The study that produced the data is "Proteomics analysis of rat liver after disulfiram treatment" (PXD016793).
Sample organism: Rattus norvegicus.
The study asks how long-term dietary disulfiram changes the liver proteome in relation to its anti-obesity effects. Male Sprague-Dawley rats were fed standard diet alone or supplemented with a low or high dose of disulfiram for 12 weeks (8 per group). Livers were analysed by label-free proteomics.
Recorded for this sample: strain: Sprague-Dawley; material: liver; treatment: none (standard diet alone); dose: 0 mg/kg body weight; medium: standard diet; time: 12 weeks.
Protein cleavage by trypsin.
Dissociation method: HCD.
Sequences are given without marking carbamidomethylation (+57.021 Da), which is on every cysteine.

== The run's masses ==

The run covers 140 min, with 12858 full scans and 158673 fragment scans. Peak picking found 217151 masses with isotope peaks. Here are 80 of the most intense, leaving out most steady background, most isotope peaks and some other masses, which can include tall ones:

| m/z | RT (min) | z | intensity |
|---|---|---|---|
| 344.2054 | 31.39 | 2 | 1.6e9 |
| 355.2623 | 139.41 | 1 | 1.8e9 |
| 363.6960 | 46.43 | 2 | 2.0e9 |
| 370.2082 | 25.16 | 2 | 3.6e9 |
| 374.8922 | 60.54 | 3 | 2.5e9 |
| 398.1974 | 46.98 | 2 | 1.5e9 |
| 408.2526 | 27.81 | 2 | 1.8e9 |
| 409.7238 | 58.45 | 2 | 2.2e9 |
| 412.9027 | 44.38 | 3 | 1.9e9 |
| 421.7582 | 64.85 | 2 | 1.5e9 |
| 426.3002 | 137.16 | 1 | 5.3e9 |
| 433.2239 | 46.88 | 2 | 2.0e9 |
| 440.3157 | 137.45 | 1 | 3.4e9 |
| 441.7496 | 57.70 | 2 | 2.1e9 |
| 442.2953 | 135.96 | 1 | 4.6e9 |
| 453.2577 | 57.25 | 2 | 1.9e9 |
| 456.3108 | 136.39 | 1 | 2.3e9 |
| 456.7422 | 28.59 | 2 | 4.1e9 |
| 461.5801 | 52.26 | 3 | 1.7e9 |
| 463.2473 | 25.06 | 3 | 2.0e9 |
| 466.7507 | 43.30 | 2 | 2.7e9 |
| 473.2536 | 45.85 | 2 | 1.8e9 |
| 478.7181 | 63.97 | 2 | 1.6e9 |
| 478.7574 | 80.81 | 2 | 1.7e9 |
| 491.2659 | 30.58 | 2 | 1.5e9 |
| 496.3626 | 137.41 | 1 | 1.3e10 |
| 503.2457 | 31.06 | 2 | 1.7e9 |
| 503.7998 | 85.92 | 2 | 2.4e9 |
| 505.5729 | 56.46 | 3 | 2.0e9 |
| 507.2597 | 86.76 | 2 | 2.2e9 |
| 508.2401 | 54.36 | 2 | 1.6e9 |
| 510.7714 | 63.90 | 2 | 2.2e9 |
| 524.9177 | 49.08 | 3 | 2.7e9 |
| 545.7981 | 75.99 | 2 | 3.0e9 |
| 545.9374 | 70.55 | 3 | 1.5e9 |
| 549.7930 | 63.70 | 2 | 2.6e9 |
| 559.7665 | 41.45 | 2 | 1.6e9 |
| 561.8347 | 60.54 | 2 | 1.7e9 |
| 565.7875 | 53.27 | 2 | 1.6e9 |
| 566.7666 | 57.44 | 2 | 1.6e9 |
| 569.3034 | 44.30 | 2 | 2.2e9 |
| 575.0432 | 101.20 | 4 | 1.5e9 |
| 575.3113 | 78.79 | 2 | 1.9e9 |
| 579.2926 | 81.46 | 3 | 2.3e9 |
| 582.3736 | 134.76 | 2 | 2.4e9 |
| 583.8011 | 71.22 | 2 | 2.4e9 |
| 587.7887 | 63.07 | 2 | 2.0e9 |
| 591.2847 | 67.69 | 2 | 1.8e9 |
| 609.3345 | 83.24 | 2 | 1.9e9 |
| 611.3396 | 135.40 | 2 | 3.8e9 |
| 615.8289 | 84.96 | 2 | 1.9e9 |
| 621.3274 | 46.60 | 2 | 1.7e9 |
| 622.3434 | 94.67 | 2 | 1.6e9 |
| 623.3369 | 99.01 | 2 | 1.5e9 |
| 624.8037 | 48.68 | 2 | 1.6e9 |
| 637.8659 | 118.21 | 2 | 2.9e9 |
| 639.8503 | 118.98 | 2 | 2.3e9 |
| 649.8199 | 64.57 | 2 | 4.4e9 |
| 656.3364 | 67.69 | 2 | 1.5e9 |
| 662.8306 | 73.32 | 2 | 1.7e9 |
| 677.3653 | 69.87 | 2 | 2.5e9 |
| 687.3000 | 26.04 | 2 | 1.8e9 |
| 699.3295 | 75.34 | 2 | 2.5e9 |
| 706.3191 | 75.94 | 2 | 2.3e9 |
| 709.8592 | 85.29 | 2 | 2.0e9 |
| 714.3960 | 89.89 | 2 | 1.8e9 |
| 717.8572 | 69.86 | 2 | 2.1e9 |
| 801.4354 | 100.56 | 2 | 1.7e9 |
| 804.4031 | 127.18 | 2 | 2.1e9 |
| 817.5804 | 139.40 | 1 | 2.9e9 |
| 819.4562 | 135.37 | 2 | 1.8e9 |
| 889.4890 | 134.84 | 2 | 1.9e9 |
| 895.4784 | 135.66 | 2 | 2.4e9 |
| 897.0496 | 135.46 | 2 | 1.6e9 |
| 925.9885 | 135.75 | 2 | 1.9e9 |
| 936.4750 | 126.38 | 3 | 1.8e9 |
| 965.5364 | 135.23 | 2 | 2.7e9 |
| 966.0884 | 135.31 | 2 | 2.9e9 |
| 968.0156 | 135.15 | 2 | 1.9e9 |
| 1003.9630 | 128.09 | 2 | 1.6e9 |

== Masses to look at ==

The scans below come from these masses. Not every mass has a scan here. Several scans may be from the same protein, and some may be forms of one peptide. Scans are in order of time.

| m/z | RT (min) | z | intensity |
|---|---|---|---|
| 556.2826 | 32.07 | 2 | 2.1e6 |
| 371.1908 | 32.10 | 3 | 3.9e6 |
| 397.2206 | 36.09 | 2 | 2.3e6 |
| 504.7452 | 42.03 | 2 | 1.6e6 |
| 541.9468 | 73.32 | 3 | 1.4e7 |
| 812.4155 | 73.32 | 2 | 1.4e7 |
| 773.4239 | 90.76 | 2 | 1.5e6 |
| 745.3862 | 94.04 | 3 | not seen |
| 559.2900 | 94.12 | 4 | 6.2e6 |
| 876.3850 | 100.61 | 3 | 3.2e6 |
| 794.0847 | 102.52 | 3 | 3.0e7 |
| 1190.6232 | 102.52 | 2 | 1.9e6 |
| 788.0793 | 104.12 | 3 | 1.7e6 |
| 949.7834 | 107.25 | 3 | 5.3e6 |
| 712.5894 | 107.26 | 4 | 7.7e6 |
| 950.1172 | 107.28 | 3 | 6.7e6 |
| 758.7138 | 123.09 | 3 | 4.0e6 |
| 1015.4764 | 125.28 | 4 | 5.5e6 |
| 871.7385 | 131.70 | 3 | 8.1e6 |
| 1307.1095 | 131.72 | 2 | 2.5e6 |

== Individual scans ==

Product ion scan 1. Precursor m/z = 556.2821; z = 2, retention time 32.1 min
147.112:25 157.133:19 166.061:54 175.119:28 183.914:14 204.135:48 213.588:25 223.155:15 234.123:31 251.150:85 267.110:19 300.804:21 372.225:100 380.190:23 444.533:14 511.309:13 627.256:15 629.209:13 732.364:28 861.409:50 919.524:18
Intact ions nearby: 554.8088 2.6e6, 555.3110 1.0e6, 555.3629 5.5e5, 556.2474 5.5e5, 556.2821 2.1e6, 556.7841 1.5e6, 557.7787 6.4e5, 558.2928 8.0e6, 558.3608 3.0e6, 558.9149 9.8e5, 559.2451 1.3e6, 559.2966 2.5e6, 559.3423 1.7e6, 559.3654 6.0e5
Fragment matches:
- y1, 147.11
- y2, 204.14
- y4, 372.23
- y8, 732.36
- y9, 861.41
- b2, 251.15
- b3, 380.19
- a2, 223.16
- HE internal, 267.11
Best match: IHEATGMPAGK (confidence 99%)
From: Splicing factor 3A subunit 1 (Sf3a1, D3ZQM0)

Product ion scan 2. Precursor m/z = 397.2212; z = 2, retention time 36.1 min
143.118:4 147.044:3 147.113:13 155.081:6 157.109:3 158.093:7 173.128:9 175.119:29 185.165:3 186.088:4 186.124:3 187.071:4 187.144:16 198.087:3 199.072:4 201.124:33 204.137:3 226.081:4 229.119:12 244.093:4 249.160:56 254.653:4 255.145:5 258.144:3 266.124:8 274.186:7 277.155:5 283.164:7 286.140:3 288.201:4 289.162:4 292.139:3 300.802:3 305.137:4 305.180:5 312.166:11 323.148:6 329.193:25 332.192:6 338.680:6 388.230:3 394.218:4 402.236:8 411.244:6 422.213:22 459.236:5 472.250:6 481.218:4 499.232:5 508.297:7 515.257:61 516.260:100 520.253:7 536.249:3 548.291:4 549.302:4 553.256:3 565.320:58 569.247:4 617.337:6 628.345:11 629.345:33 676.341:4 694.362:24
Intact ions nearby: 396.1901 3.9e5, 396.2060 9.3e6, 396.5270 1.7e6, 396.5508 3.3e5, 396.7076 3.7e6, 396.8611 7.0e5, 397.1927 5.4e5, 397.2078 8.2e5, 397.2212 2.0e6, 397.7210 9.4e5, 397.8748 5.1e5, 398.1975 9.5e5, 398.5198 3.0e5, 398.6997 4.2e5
Fragment matches:
- y1, 175.12
- y2, 274.19
- y3, 411.24
- y4, 508.30
- y4^2, 254.65
- y5, 565.32
- y5^2, 283.16
- y6, 694.36
- b2, 229.12
- b3, 286.14
- b5, 520.25
- y1-18, 157.11
- y1-17, 158.09
- y3-17, 394.22
- y5-17, 548.29
- y6-18^2, 338.68
- a2, 201.12
- a3, 258.14
- GPH internal, 292.14
Best match: VEGPHVR (confidence 99%)
From: Malonyl-CoA decarboxylase, mitochondrial (Mlycd, Q920F5)

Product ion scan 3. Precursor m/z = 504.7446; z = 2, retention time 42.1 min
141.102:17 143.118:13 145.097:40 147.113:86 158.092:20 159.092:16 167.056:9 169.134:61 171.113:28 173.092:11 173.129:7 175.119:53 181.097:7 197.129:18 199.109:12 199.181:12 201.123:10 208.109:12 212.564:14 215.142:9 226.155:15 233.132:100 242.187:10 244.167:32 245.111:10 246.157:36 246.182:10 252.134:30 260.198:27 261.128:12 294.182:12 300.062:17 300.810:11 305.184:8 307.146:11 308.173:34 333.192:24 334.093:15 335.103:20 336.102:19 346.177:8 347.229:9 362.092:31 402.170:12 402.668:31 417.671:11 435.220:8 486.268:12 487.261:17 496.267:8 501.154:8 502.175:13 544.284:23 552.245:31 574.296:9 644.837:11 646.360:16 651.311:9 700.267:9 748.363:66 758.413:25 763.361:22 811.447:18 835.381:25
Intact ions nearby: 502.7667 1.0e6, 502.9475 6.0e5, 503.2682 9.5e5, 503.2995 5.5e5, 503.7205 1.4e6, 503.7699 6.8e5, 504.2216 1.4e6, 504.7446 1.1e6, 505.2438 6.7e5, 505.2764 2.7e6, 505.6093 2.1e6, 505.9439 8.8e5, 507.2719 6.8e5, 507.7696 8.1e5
Fragment matches:
- y1, 147.11
- y2, 307.15
- y5, 552.25
- y6, 651.31
- y7, 748.36
- b2, 261.13
- b5, 544.28
- b2-64, 197.13
- b3-64, 294.18
- a2, 233.13
Best match: M[Oxidation]LPVSGTCK (confidence 99%)
From: THUMP domain containing 1 (AABR07005588.1, A0ABK0LET2)

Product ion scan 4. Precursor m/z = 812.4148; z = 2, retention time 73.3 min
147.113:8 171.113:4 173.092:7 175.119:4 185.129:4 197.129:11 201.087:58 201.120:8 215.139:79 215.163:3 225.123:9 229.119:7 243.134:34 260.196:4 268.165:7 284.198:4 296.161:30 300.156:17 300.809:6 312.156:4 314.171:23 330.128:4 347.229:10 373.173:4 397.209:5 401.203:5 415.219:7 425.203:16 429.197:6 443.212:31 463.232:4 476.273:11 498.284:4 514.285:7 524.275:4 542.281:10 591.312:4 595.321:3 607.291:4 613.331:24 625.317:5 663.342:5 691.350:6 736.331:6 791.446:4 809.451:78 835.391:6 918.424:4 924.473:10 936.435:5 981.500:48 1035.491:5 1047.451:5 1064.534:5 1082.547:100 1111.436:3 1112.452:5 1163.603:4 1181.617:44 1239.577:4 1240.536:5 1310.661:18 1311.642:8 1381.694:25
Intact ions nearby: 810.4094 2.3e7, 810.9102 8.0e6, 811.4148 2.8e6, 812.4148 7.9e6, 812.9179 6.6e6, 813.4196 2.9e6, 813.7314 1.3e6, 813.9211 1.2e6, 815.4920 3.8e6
Fragment matches:
- y1, 147.11
- y2, 260.20
- y3, 347.23
- y4, 476.27
- y5, 613.33
- y7, 809.45
- y8, 924.47
- y9, 981.50
- y10, 1082.55
- y11, 1181.62
- y11^2, 591.31
- y12, 1310.66
- y13, 1381.69
- y13^2, 691.35
- b2, 243.13
- b3, 314.17
- b4, 443.21
- b5, 542.28
- y5-18, 595.32
- y7-18, 791.45
- y10-18, 1064.53
- y11-18, 1163.60
- b2-18, 225.12
- b3-18, 296.16
- b4-18, 425.20
- b5-18, 524.28
- b6-18, 625.32
- a2, 215.14
- a4, 415.22
- a5, 514.29
- AE-28 internal, 173.09
- IA internal, 185.13
- PV internal, 197.13
- AE internal, 201.09
- EV internal, 229.12
- AEV internal, 300.16
- DPV internal, 312.16
- VTGD internal, 373.17
- AEVT internal, 401.20
- PVHE internal, 463.23
- PVHESL internal, 663.34
Best match: EIAEVTGDPVHESLK (confidence 99%)
From: Malonyl-CoA decarboxylase, mitochondrial (Mlycd, Q920F5)

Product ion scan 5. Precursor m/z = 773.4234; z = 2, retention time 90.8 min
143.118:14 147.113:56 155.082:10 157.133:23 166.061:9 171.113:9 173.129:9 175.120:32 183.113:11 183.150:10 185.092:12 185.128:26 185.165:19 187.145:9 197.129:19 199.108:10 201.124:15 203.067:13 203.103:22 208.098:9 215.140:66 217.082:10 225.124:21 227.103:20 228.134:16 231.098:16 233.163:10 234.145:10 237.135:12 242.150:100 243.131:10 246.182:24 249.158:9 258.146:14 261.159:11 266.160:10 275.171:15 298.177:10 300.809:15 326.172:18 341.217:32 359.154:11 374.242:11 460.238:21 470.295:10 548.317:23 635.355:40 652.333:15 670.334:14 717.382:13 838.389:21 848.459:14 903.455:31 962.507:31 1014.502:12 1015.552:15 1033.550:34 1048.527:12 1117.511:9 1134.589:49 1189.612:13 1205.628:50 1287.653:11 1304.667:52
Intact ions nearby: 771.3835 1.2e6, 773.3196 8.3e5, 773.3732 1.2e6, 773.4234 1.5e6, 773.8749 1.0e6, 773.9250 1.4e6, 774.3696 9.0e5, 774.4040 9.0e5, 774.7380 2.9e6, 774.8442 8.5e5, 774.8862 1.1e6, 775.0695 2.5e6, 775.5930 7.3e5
Fragment matches:
- y1, 175.12
- y4, 548.32
- y5, 635.36
- y7, 848.46
- y8, 962.51
- y9, 1033.55
- y10, 1134.59
- y11, 1205.63
- b2, 242.15
- b3, 341.22
- y6-17, 717.38
- y9-18, 1015.55
- y12-17, 1287.65
- b2-17, 225.12
Best match: LQVATANNVSPYLR (confidence 99%)
From: Apolipoprotein B-100 (Apob, F1M6Z1)

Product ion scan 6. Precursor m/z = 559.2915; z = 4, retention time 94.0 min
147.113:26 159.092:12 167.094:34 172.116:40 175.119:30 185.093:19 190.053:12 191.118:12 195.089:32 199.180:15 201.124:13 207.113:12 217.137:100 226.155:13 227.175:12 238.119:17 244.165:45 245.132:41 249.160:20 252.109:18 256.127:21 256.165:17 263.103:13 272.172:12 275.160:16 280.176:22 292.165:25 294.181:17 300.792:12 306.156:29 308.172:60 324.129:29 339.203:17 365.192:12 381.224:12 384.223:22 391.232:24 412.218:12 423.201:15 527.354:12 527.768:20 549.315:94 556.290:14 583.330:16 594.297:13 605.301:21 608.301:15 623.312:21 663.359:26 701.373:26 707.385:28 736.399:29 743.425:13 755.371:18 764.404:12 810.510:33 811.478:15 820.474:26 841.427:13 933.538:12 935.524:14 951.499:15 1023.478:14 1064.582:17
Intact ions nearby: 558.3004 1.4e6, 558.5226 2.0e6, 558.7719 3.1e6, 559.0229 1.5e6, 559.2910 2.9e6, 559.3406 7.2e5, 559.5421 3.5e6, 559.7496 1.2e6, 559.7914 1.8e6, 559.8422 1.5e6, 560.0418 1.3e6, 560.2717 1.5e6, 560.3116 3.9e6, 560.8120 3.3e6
Fragment matches:
- y1, 147.11
- y2, 244.17
- y3, 381.22
- y3^2, 191.12
- y5, 549.32
- y5^2, 275.16
- y6, 663.36
- y7, 764.40
- y10, 1023.48
- b2, 245.13
- b8, 951.50
- b9, 1064.58
- y2-18, 226.16
- a2, 217.14
- PAH internal, 306.16
Best match: MLINQHTLIFDGSTNPAHPK (confidence 99%)
From: [Pyruvate dehydrogenase (acetyl-transferring)] kinase isozyme 2, mitochondrial (Pdk2, Q64536)

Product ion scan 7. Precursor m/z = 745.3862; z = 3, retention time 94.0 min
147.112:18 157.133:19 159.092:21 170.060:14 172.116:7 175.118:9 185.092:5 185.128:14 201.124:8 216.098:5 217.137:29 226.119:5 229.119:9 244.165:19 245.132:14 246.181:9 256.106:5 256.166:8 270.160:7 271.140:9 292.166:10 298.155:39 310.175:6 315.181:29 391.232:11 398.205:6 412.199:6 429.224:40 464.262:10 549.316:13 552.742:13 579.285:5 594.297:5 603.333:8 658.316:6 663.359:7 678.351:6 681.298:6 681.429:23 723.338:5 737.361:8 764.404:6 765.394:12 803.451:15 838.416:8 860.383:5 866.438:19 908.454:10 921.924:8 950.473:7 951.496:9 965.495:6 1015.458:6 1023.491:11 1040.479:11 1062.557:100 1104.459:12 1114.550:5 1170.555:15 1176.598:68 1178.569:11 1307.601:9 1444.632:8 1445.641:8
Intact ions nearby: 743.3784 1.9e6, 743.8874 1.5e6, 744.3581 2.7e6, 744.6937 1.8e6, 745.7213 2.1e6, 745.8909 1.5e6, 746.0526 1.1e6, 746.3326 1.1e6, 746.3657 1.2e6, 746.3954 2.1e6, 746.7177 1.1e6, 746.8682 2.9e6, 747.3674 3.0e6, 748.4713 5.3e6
The same neutral mass as scan 6, in a different charge state and at about the same time. The peaks in common include scan 6's b2, b8, y1, y2, y5, y6, y7 and y10.
Fragment matches:
- y1, 147.11
- y2, 244.17
- y5, 549.32
- y6, 663.36
- y7, 764.40
- y9, 908.45
- y10, 1023.49
- y11, 1170.56
- b2, 245.13
- b7, 838.42
- b8, 951.50
- a2, 217.14
Best match: MLINQHTLIFDGSTNPAHPK (confidence 99%)
From: [Pyruvate dehydrogenase (acetyl-transferring)] kinase isozyme 2, mitochondrial (Pdk2, Q64536)

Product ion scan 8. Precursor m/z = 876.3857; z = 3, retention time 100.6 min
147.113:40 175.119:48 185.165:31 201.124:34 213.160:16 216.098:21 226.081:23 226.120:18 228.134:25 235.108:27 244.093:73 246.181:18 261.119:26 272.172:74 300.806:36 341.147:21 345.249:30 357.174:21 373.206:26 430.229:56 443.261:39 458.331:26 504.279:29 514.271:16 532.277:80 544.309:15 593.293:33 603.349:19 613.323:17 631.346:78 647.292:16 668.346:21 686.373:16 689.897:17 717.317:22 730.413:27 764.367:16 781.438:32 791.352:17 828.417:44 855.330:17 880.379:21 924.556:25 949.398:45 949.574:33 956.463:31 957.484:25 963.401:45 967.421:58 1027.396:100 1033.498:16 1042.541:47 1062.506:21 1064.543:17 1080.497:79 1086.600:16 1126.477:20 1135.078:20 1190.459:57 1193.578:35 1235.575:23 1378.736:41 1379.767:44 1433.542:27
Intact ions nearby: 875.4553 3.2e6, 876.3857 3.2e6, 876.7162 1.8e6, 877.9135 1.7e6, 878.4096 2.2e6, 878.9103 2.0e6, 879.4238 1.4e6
Fragment matches:
- y1, 147.11
- y3, 373.21
- y4, 430.23
- y5, 593.29
- y9, 1027.40
- y10, 1190.46
- y12, 1433.54
- b6, 717.32
- b7, 880.38
- b8, 967.42
- b9, 1080.50
- b10, 1193.58
- y9-64, 963.40
- b8-18, 949.40
- b13-18^2, 791.35
- LNE internal, 357.17
Best match: KCVEEAYSLLNEYGDDM[Oxidation]YGPEK isolated at M+1 (confidence 99%)
From: THUMP domain containing 1 (AABR07005588.1, A0ABK0LET2)

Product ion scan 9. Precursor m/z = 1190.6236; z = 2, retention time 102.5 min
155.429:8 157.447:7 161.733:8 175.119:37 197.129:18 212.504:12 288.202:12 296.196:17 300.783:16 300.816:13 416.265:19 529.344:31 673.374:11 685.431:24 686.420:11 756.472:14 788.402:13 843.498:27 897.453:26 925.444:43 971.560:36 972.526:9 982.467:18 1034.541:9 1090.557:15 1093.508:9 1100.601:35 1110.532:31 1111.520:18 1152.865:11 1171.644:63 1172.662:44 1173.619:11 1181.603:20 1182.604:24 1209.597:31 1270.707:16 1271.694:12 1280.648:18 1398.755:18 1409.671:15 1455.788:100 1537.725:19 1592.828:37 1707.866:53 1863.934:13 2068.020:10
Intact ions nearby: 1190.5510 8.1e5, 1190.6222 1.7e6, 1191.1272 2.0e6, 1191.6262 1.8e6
Fragment matches:
- y1, 175.12
- y2, 288.20
- y3, 416.27
- y4, 529.34
- y6, 685.43
- y7, 756.47
- y8, 843.50
- y9, 971.56
- y10, 1100.60
- y11, 1171.64
- y12, 1270.71
- y13, 1398.76
- y14, 1455.79
- y15, 1592.83
- y16, 1707.87
- y18, 1863.93
- y20, 2068.02
- y20^2, 1034.54
- b7, 673.37
- b8, 788.40
- b9, 925.44
- b10, 982.47
- b11, 1110.53
- b12, 1209.60
- b13, 1280.65
- b14, 1409.67
- b15, 1537.73
- b11-17, 1093.51
- a9, 897.45
- prec-18^2, 1181.60
Best match: LAQGFGVDHGQVAEQSAGVLQLR (confidence 99%)
From: Malonyl-CoA decarboxylase, mitochondrial (Mlycd, Q920F5)

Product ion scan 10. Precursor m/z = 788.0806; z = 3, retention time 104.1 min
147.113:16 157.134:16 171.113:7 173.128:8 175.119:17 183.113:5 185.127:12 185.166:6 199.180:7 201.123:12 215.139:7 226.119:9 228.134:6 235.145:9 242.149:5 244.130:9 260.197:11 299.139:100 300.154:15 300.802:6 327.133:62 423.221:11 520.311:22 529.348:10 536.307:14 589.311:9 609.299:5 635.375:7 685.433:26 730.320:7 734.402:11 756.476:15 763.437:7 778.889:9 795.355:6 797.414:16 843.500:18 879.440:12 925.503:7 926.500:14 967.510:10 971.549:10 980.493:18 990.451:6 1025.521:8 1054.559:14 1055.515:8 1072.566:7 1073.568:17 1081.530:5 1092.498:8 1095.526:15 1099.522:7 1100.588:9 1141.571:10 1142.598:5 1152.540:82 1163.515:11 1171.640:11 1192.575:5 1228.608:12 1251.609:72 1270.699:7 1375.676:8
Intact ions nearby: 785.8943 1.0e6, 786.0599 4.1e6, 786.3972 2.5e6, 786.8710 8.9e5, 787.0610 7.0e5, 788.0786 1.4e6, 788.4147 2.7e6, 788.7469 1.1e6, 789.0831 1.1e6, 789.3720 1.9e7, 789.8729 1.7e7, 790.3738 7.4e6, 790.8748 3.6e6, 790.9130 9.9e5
Against scan 9, this peptide measures about 18.01 Da lighter. Shared peaks include that scan's y4, y6, y7, y8, y9, y10, y11 and y12. Moved by the same mass, divided by the ion's charge: scan 9's b11 to 1092.50, y20^2 to 1025.52.
Fragment matches:
- y1, 175.12
- y4, 529.35
- y6, 685.43
- y7, 756.48
- y8, 843.50
- y9, 971.55
- y10, 1100.59
- y11, 1171.64
- y12, 1270.70
- y20^2, 1025.52
- b2, 185.13
- b11, 1092.50
- b16-17^2, 795.36
- a2, 157.13
Best match: LAQGFGVD[Dehydrated]HGQVAEQSAGVLQLR (confidence 80%)
From: Malonyl-CoA decarboxylase, mitochondrial (Mlycd, Q920F5), if the peptide is right

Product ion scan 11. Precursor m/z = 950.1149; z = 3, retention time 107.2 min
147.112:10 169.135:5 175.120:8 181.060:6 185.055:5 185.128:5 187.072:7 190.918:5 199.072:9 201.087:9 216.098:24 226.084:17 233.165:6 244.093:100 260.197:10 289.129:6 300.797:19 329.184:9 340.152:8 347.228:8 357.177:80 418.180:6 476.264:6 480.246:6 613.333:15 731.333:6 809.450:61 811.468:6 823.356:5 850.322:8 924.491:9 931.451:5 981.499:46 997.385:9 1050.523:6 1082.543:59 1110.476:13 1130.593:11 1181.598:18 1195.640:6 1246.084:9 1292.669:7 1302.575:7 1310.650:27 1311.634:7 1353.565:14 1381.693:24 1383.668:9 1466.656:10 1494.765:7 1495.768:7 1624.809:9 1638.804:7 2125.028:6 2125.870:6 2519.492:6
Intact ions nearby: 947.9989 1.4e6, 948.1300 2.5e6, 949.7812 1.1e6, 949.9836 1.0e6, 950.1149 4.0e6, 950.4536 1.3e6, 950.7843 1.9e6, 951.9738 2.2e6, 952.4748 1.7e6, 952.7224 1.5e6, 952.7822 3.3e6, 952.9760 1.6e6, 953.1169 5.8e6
Fragment matches:
- y1, 147.11
- y2, 260.20
- y3, 347.23
- y4, 476.26
- y5, 613.33
- y7, 809.45
- y8, 924.49
- y9, 981.50
- y10, 1082.54
- y11, 1181.60
- y12, 1310.65
- y13, 1381.69
- y14, 1494.77
- y22^2, 1246.08
- b2, 244.09
- b3, 357.18
- b11, 1353.57
- b12, 1466.66
- y12-18, 1292.67
- b2-18, 226.08
- b3-17, 340.15
- a2, 216.10
- a3, 329.18
- IA internal, 185.13
- AE internal, 201.09
- y14 M+1, 1495.77
Best match: NELFTDSECKEIAEVTGDPVHESLK isolated at M+1 (confidence 99%)
From: Malonyl-CoA decarboxylase, mitochondrial (Mlycd, Q920F5)

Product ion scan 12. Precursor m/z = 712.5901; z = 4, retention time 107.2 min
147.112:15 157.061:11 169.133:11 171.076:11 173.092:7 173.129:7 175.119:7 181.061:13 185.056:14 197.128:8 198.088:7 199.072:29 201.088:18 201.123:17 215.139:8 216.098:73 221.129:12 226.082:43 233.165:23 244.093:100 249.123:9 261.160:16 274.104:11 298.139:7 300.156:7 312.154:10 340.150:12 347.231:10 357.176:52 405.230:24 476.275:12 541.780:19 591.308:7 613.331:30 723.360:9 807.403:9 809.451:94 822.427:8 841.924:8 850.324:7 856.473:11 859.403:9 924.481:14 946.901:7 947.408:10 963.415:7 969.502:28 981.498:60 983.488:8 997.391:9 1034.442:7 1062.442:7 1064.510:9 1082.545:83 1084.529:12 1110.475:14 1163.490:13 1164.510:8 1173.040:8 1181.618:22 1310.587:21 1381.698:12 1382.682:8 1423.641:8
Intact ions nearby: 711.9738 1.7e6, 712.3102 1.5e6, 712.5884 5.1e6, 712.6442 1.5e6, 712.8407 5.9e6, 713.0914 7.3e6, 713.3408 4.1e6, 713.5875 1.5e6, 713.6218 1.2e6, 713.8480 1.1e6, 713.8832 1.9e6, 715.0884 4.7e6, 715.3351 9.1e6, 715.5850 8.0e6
Relative to scan 4, the neutral mass is about 1223.52 Da heavier. Shared peaks include scan 4's y5, y7, y8, y9, y10, y11, y11^2 and y13.
Fragment matches:
- y1, 147.11
- y3, 347.23
- y4, 476.28
- y5, 613.33
- y7, 809.45
- y7^2, 405.23
- y8, 924.48
- y9, 981.50
- y10, 1082.55
- y10^2, 541.78
- y11, 1181.62
- y11^2, 591.31
- y13, 1381.70
- y19^2, 1064.51
- b2, 244.09
- b3, 357.18
- b2-18, 226.08
- b3-17, 340.15
- a2, 216.10
- PV-28 internal, 169.13
- AE-28 internal, 173.09
- VT-28 internal, 173.13
- PV internal, 197.13
- AE internal, 201.09
- VT internal, 201.12
- FT-28 internal, 221.13
- LF-28 internal, 233.17
- FT internal, 249.12
- LF internal, 261.16
- TGD internal, 274.10
- AEV internal, 300.16
- DPV internal, 312.15
Best match: NELFTDSECKEIAEVTGDPVHESLK (confidence 99%)
From: Malonyl-CoA decarboxylase, mitochondrial (Mlycd, Q920F5)

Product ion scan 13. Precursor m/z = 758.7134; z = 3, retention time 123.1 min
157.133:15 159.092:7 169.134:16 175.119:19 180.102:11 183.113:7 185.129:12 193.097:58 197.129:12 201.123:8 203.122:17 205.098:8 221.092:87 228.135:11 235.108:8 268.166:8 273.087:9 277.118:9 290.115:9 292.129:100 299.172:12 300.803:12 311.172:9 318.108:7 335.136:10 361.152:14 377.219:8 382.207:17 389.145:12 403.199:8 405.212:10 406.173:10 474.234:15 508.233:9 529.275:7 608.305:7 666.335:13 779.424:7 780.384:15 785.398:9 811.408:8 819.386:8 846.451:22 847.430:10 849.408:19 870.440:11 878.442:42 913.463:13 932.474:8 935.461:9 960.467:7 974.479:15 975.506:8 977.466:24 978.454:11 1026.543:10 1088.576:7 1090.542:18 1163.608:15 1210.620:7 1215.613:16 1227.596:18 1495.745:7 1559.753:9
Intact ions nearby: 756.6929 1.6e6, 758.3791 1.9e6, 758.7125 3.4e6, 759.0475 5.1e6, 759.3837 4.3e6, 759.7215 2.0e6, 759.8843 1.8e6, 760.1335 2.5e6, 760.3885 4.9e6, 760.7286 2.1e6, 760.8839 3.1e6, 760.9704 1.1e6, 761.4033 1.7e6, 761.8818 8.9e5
Fragment matches:
- y1, 175.12
- y3, 508.23
- y7, 849.41
- y8, 977.47
- y9, 1090.54
- y10, 1227.60
- y13, 1559.75
- y13^2, 780.38
- y15^2, 878.44
- y16^2, 935.46
- b2, 221.09
- b3, 292.13
- b4, 405.21
- y8-64, 913.46
- y9-64, 1026.54
- y10-64, 1163.61
- y13-64, 1495.75
- a2, 193.10
- a4, 377.22
- AL-28 internal, 157.13
- PV-28 internal, 169.13
- AL internal, 185.13
- PV internal, 197.13
- LN internal, 228.14
- YA internal, 235.11
- PVA internal, 268.17
- ALN internal, 299.17
- NPV internal, 311.17
- NPVA internal, 382.21
- PVANF internal, 529.28
- PVANFH internal, 666.34
- Imm-W, 159.09
Best match: GYALNPVANFHLQNGAVM[Oxidation]WR (confidence 99%)
From: Malonyl-CoA decarboxylase, mitochondrial (Mlycd, Q920F5)

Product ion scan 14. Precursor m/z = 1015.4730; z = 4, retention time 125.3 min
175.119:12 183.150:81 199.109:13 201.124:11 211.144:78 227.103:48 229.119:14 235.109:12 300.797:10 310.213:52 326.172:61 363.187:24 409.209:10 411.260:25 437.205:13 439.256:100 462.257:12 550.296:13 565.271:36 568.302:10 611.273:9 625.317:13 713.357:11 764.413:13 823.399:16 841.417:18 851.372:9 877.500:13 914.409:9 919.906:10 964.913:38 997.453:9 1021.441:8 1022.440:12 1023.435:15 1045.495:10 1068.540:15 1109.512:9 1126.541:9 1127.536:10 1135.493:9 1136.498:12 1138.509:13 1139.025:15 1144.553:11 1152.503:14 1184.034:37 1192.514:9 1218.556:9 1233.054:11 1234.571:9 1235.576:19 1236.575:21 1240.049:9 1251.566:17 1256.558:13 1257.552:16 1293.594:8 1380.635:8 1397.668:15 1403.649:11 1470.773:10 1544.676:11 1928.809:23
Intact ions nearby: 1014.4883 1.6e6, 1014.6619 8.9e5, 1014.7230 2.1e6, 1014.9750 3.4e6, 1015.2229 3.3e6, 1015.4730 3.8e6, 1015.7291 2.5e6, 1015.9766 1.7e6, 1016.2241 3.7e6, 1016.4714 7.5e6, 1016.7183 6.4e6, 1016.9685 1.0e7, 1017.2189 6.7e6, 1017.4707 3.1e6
Fragment matches:
- y1, 175.12
- y4, 550.30
- y5, 713.36
- y6, 841.42
- y8, 1068.54
- y11, 1397.67
- b5, 565.27
- b10, 1109.51
- b22^2, 1233.05
- b27^3, 997.45
- y6-18, 823.40
- y11-17, 1380.64
Best match: HNDVVPTM[Oxidation]AQGVLEYKDTYGDDPVSNQNIQYFLDR isolated at M+1 (confidence 70%); alternatively HNDVVPTM[Oxidation]AQGVLEYKDTYGDDPVSN[Deamidated]QNIQYFLDR (confidence 10%)
The extra dalton could be deamidation or an isotope peak.
From: [Pyruvate dehydrogenase (acetyl-transferring)] kinase isozyme 2, mitochondrial (Pdk2, Q64536), if the peptide is right

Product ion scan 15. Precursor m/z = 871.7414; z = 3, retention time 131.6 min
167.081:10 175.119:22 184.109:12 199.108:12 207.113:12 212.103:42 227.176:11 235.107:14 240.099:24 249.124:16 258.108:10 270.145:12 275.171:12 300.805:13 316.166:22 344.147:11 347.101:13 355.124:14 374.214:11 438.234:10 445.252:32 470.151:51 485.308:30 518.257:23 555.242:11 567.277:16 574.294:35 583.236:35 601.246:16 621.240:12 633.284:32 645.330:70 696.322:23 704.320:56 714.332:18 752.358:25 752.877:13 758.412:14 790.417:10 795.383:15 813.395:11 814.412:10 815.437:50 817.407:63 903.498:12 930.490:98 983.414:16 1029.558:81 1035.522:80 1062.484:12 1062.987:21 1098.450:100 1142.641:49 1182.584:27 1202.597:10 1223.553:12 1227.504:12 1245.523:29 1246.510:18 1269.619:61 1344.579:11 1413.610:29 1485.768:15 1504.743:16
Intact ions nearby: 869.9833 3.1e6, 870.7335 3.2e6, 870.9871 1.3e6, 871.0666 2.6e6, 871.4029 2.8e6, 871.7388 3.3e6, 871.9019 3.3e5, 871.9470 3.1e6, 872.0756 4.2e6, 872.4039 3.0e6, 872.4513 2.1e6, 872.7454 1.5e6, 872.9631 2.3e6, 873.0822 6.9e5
Fragment matches:
- y1, 175.12
- y3, 374.21
- y4, 445.25
- y5, 574.29
- y6, 645.33
- y7, 758.41
- y8, 815.44
- y10, 1035.52
- y11, 1182.58
- y12, 1269.62
- b2, 199.11
- b3, 270.15
- b5, 438.23
- b6, 567.28
- b8, 752.36
- b11, 1098.45
- b12, 1245.52
- b13, 1344.58
- b12-18, 1227.50
- b14-18, 1413.61
- SF-28 internal, 207.11
- SF internal, 235.11
- CAD internal, 347.10
Best match: TPAPAEGQCADFVSFYGGLAEAAQR (confidence 99%)
From: Malonyl-CoA decarboxylase, mitochondrial (Mlycd, Q920F5)
Likely also present: EQDDLLVLLADQDQK (2+), giving b2 258.11, y2 275.17, y4 518.26, b5 601.25, y5 633.28, y6 704.32, b6 714.33, b7 813.40, y7 817.41, y8 930.49, y9 1029.56, y10 1142.64, y13 1485.77

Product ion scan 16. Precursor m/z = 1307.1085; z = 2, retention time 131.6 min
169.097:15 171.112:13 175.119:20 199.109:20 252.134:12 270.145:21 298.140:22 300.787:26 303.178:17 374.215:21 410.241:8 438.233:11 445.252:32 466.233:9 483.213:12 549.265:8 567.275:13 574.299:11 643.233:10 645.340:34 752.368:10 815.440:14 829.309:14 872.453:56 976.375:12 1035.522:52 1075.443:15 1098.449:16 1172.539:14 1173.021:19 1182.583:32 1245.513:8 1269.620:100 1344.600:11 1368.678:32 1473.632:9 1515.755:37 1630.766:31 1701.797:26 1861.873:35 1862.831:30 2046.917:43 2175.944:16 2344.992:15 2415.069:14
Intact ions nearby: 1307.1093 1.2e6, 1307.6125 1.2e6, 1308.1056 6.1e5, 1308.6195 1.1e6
Same neutral mass as scan 15, in a different charge state and at about the same time. Recurring here: scan 15's y3, y4, y5, y6, y8, y10, y11 and y12.
Fragment matches:
- y1, 175.12
- y2, 303.18
- y3, 374.22
- y4, 445.25
- y5, 574.30
- y6, 645.34
- y8, 815.44
- y9, 872.45
- y10, 1035.52
- y11, 1182.58
- y12, 1269.62
- y13, 1368.68
- y14, 1515.76
- y15, 1630.77
- y16, 1701.80
- y17, 1861.87
- y19, 2046.92
- y20, 2175.94
- y22^2, 1172.54
- y23, 2415.07
- b2, 199.11
- b3, 270.15
- b5, 438.23
- b6, 567.28
- b8, 752.37
- b11, 1098.45
- b12, 1245.51
- b13, 1344.60
- b3-18, 252.13
- b6-18, 549.27
- a2, 171.11
- a5, 410.24
- PA internal, 169.10
- PAE internal, 298.14
Best match: TPAPAEGQCADFVSFYGGLAEAAQR (confidence 99%)
From: Malonyl-CoA decarboxylase, mitochondrial (Mlycd, Q920F5)

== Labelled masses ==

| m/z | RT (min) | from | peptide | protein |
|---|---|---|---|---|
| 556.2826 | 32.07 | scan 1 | IHEATGMPAGK | Sf3a1 |
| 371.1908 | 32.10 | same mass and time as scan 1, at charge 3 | IHEATGMPAGK | Sf3a1 |
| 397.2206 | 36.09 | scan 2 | VEGPHVR | Mlycd |
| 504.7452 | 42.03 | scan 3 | M[Oxidation]LPVSGTCK | THUMP domain containing 1 (A0ABK0LET2) |
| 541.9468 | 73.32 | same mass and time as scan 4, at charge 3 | EIAEVTGDPVHESLK | Mlycd |
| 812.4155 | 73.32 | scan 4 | EIAEVTGDPVHESLK | Mlycd |
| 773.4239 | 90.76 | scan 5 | LQVATANNVSPYLR | Apob |
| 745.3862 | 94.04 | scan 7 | MLINQHTLIFDGSTNPAHPK | Pdk2 |
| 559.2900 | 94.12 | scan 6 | MLINQHTLIFDGSTNPAHPK | Pdk2 |
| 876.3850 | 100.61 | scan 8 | KCVEEAYSLLNEYGDDM[Oxidation]YGPEK isolated at M+1 | THUMP domain containing 1 (A0ABK0LET2) |
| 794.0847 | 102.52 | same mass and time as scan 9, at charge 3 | LAQGFGVDHGQVAEQSAGVLQLR | Mlycd |
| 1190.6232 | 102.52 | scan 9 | LAQGFGVDHGQVAEQSAGVLQLR | Mlycd |
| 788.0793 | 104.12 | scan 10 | LAQGFGVD[Dehydrated]HGQVAEQSAGVLQLR (uncertain) | Mlycd, if the peptide is right |
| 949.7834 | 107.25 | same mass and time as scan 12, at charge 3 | NELFTDSECKEIAEVTGDPVHESLK | Mlycd |
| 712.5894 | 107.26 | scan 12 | NELFTDSECKEIAEVTGDPVHESLK | Mlycd |
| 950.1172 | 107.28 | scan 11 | NELFTDSECKEIAEVTGDPVHESLK isolated at M+1 | Mlycd |
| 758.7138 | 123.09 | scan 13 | GYALNPVANFHLQNGAVM[Oxidation]WR | Mlycd |
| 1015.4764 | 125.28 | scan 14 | HNDVVPTM[Oxidation]AQGVLEYKDTYGDDPVSNQNIQYFLDR isolated at M+1 (uncertain) | Pdk2, if the peptide is right |
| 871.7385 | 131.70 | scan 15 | TPAPAEGQCADFVSFYGGLAEAAQR | Mlycd |
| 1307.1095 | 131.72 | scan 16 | TPAPAEGQCADFVSFYGGLAEAAQR | Mlycd |

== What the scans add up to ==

- Scans 2, 4, 9, 11, 12, 13, 15 and 16: 6 peptides of Malonyl-CoA decarboxylase, mitochondrial (Mlycd, Q920F5). These scans cover residues 59-83, 90-112, 169-175, 351-375 and 412-431 of its 492 residues. Scan 10 may belong here too.
- Scans 3 and 8: 2 peptides of THUMP domain containing 1 (AABR07005588.1, A0ABK0LET2). These scans cover residues 56-77 and 162-170 of its 354 residues.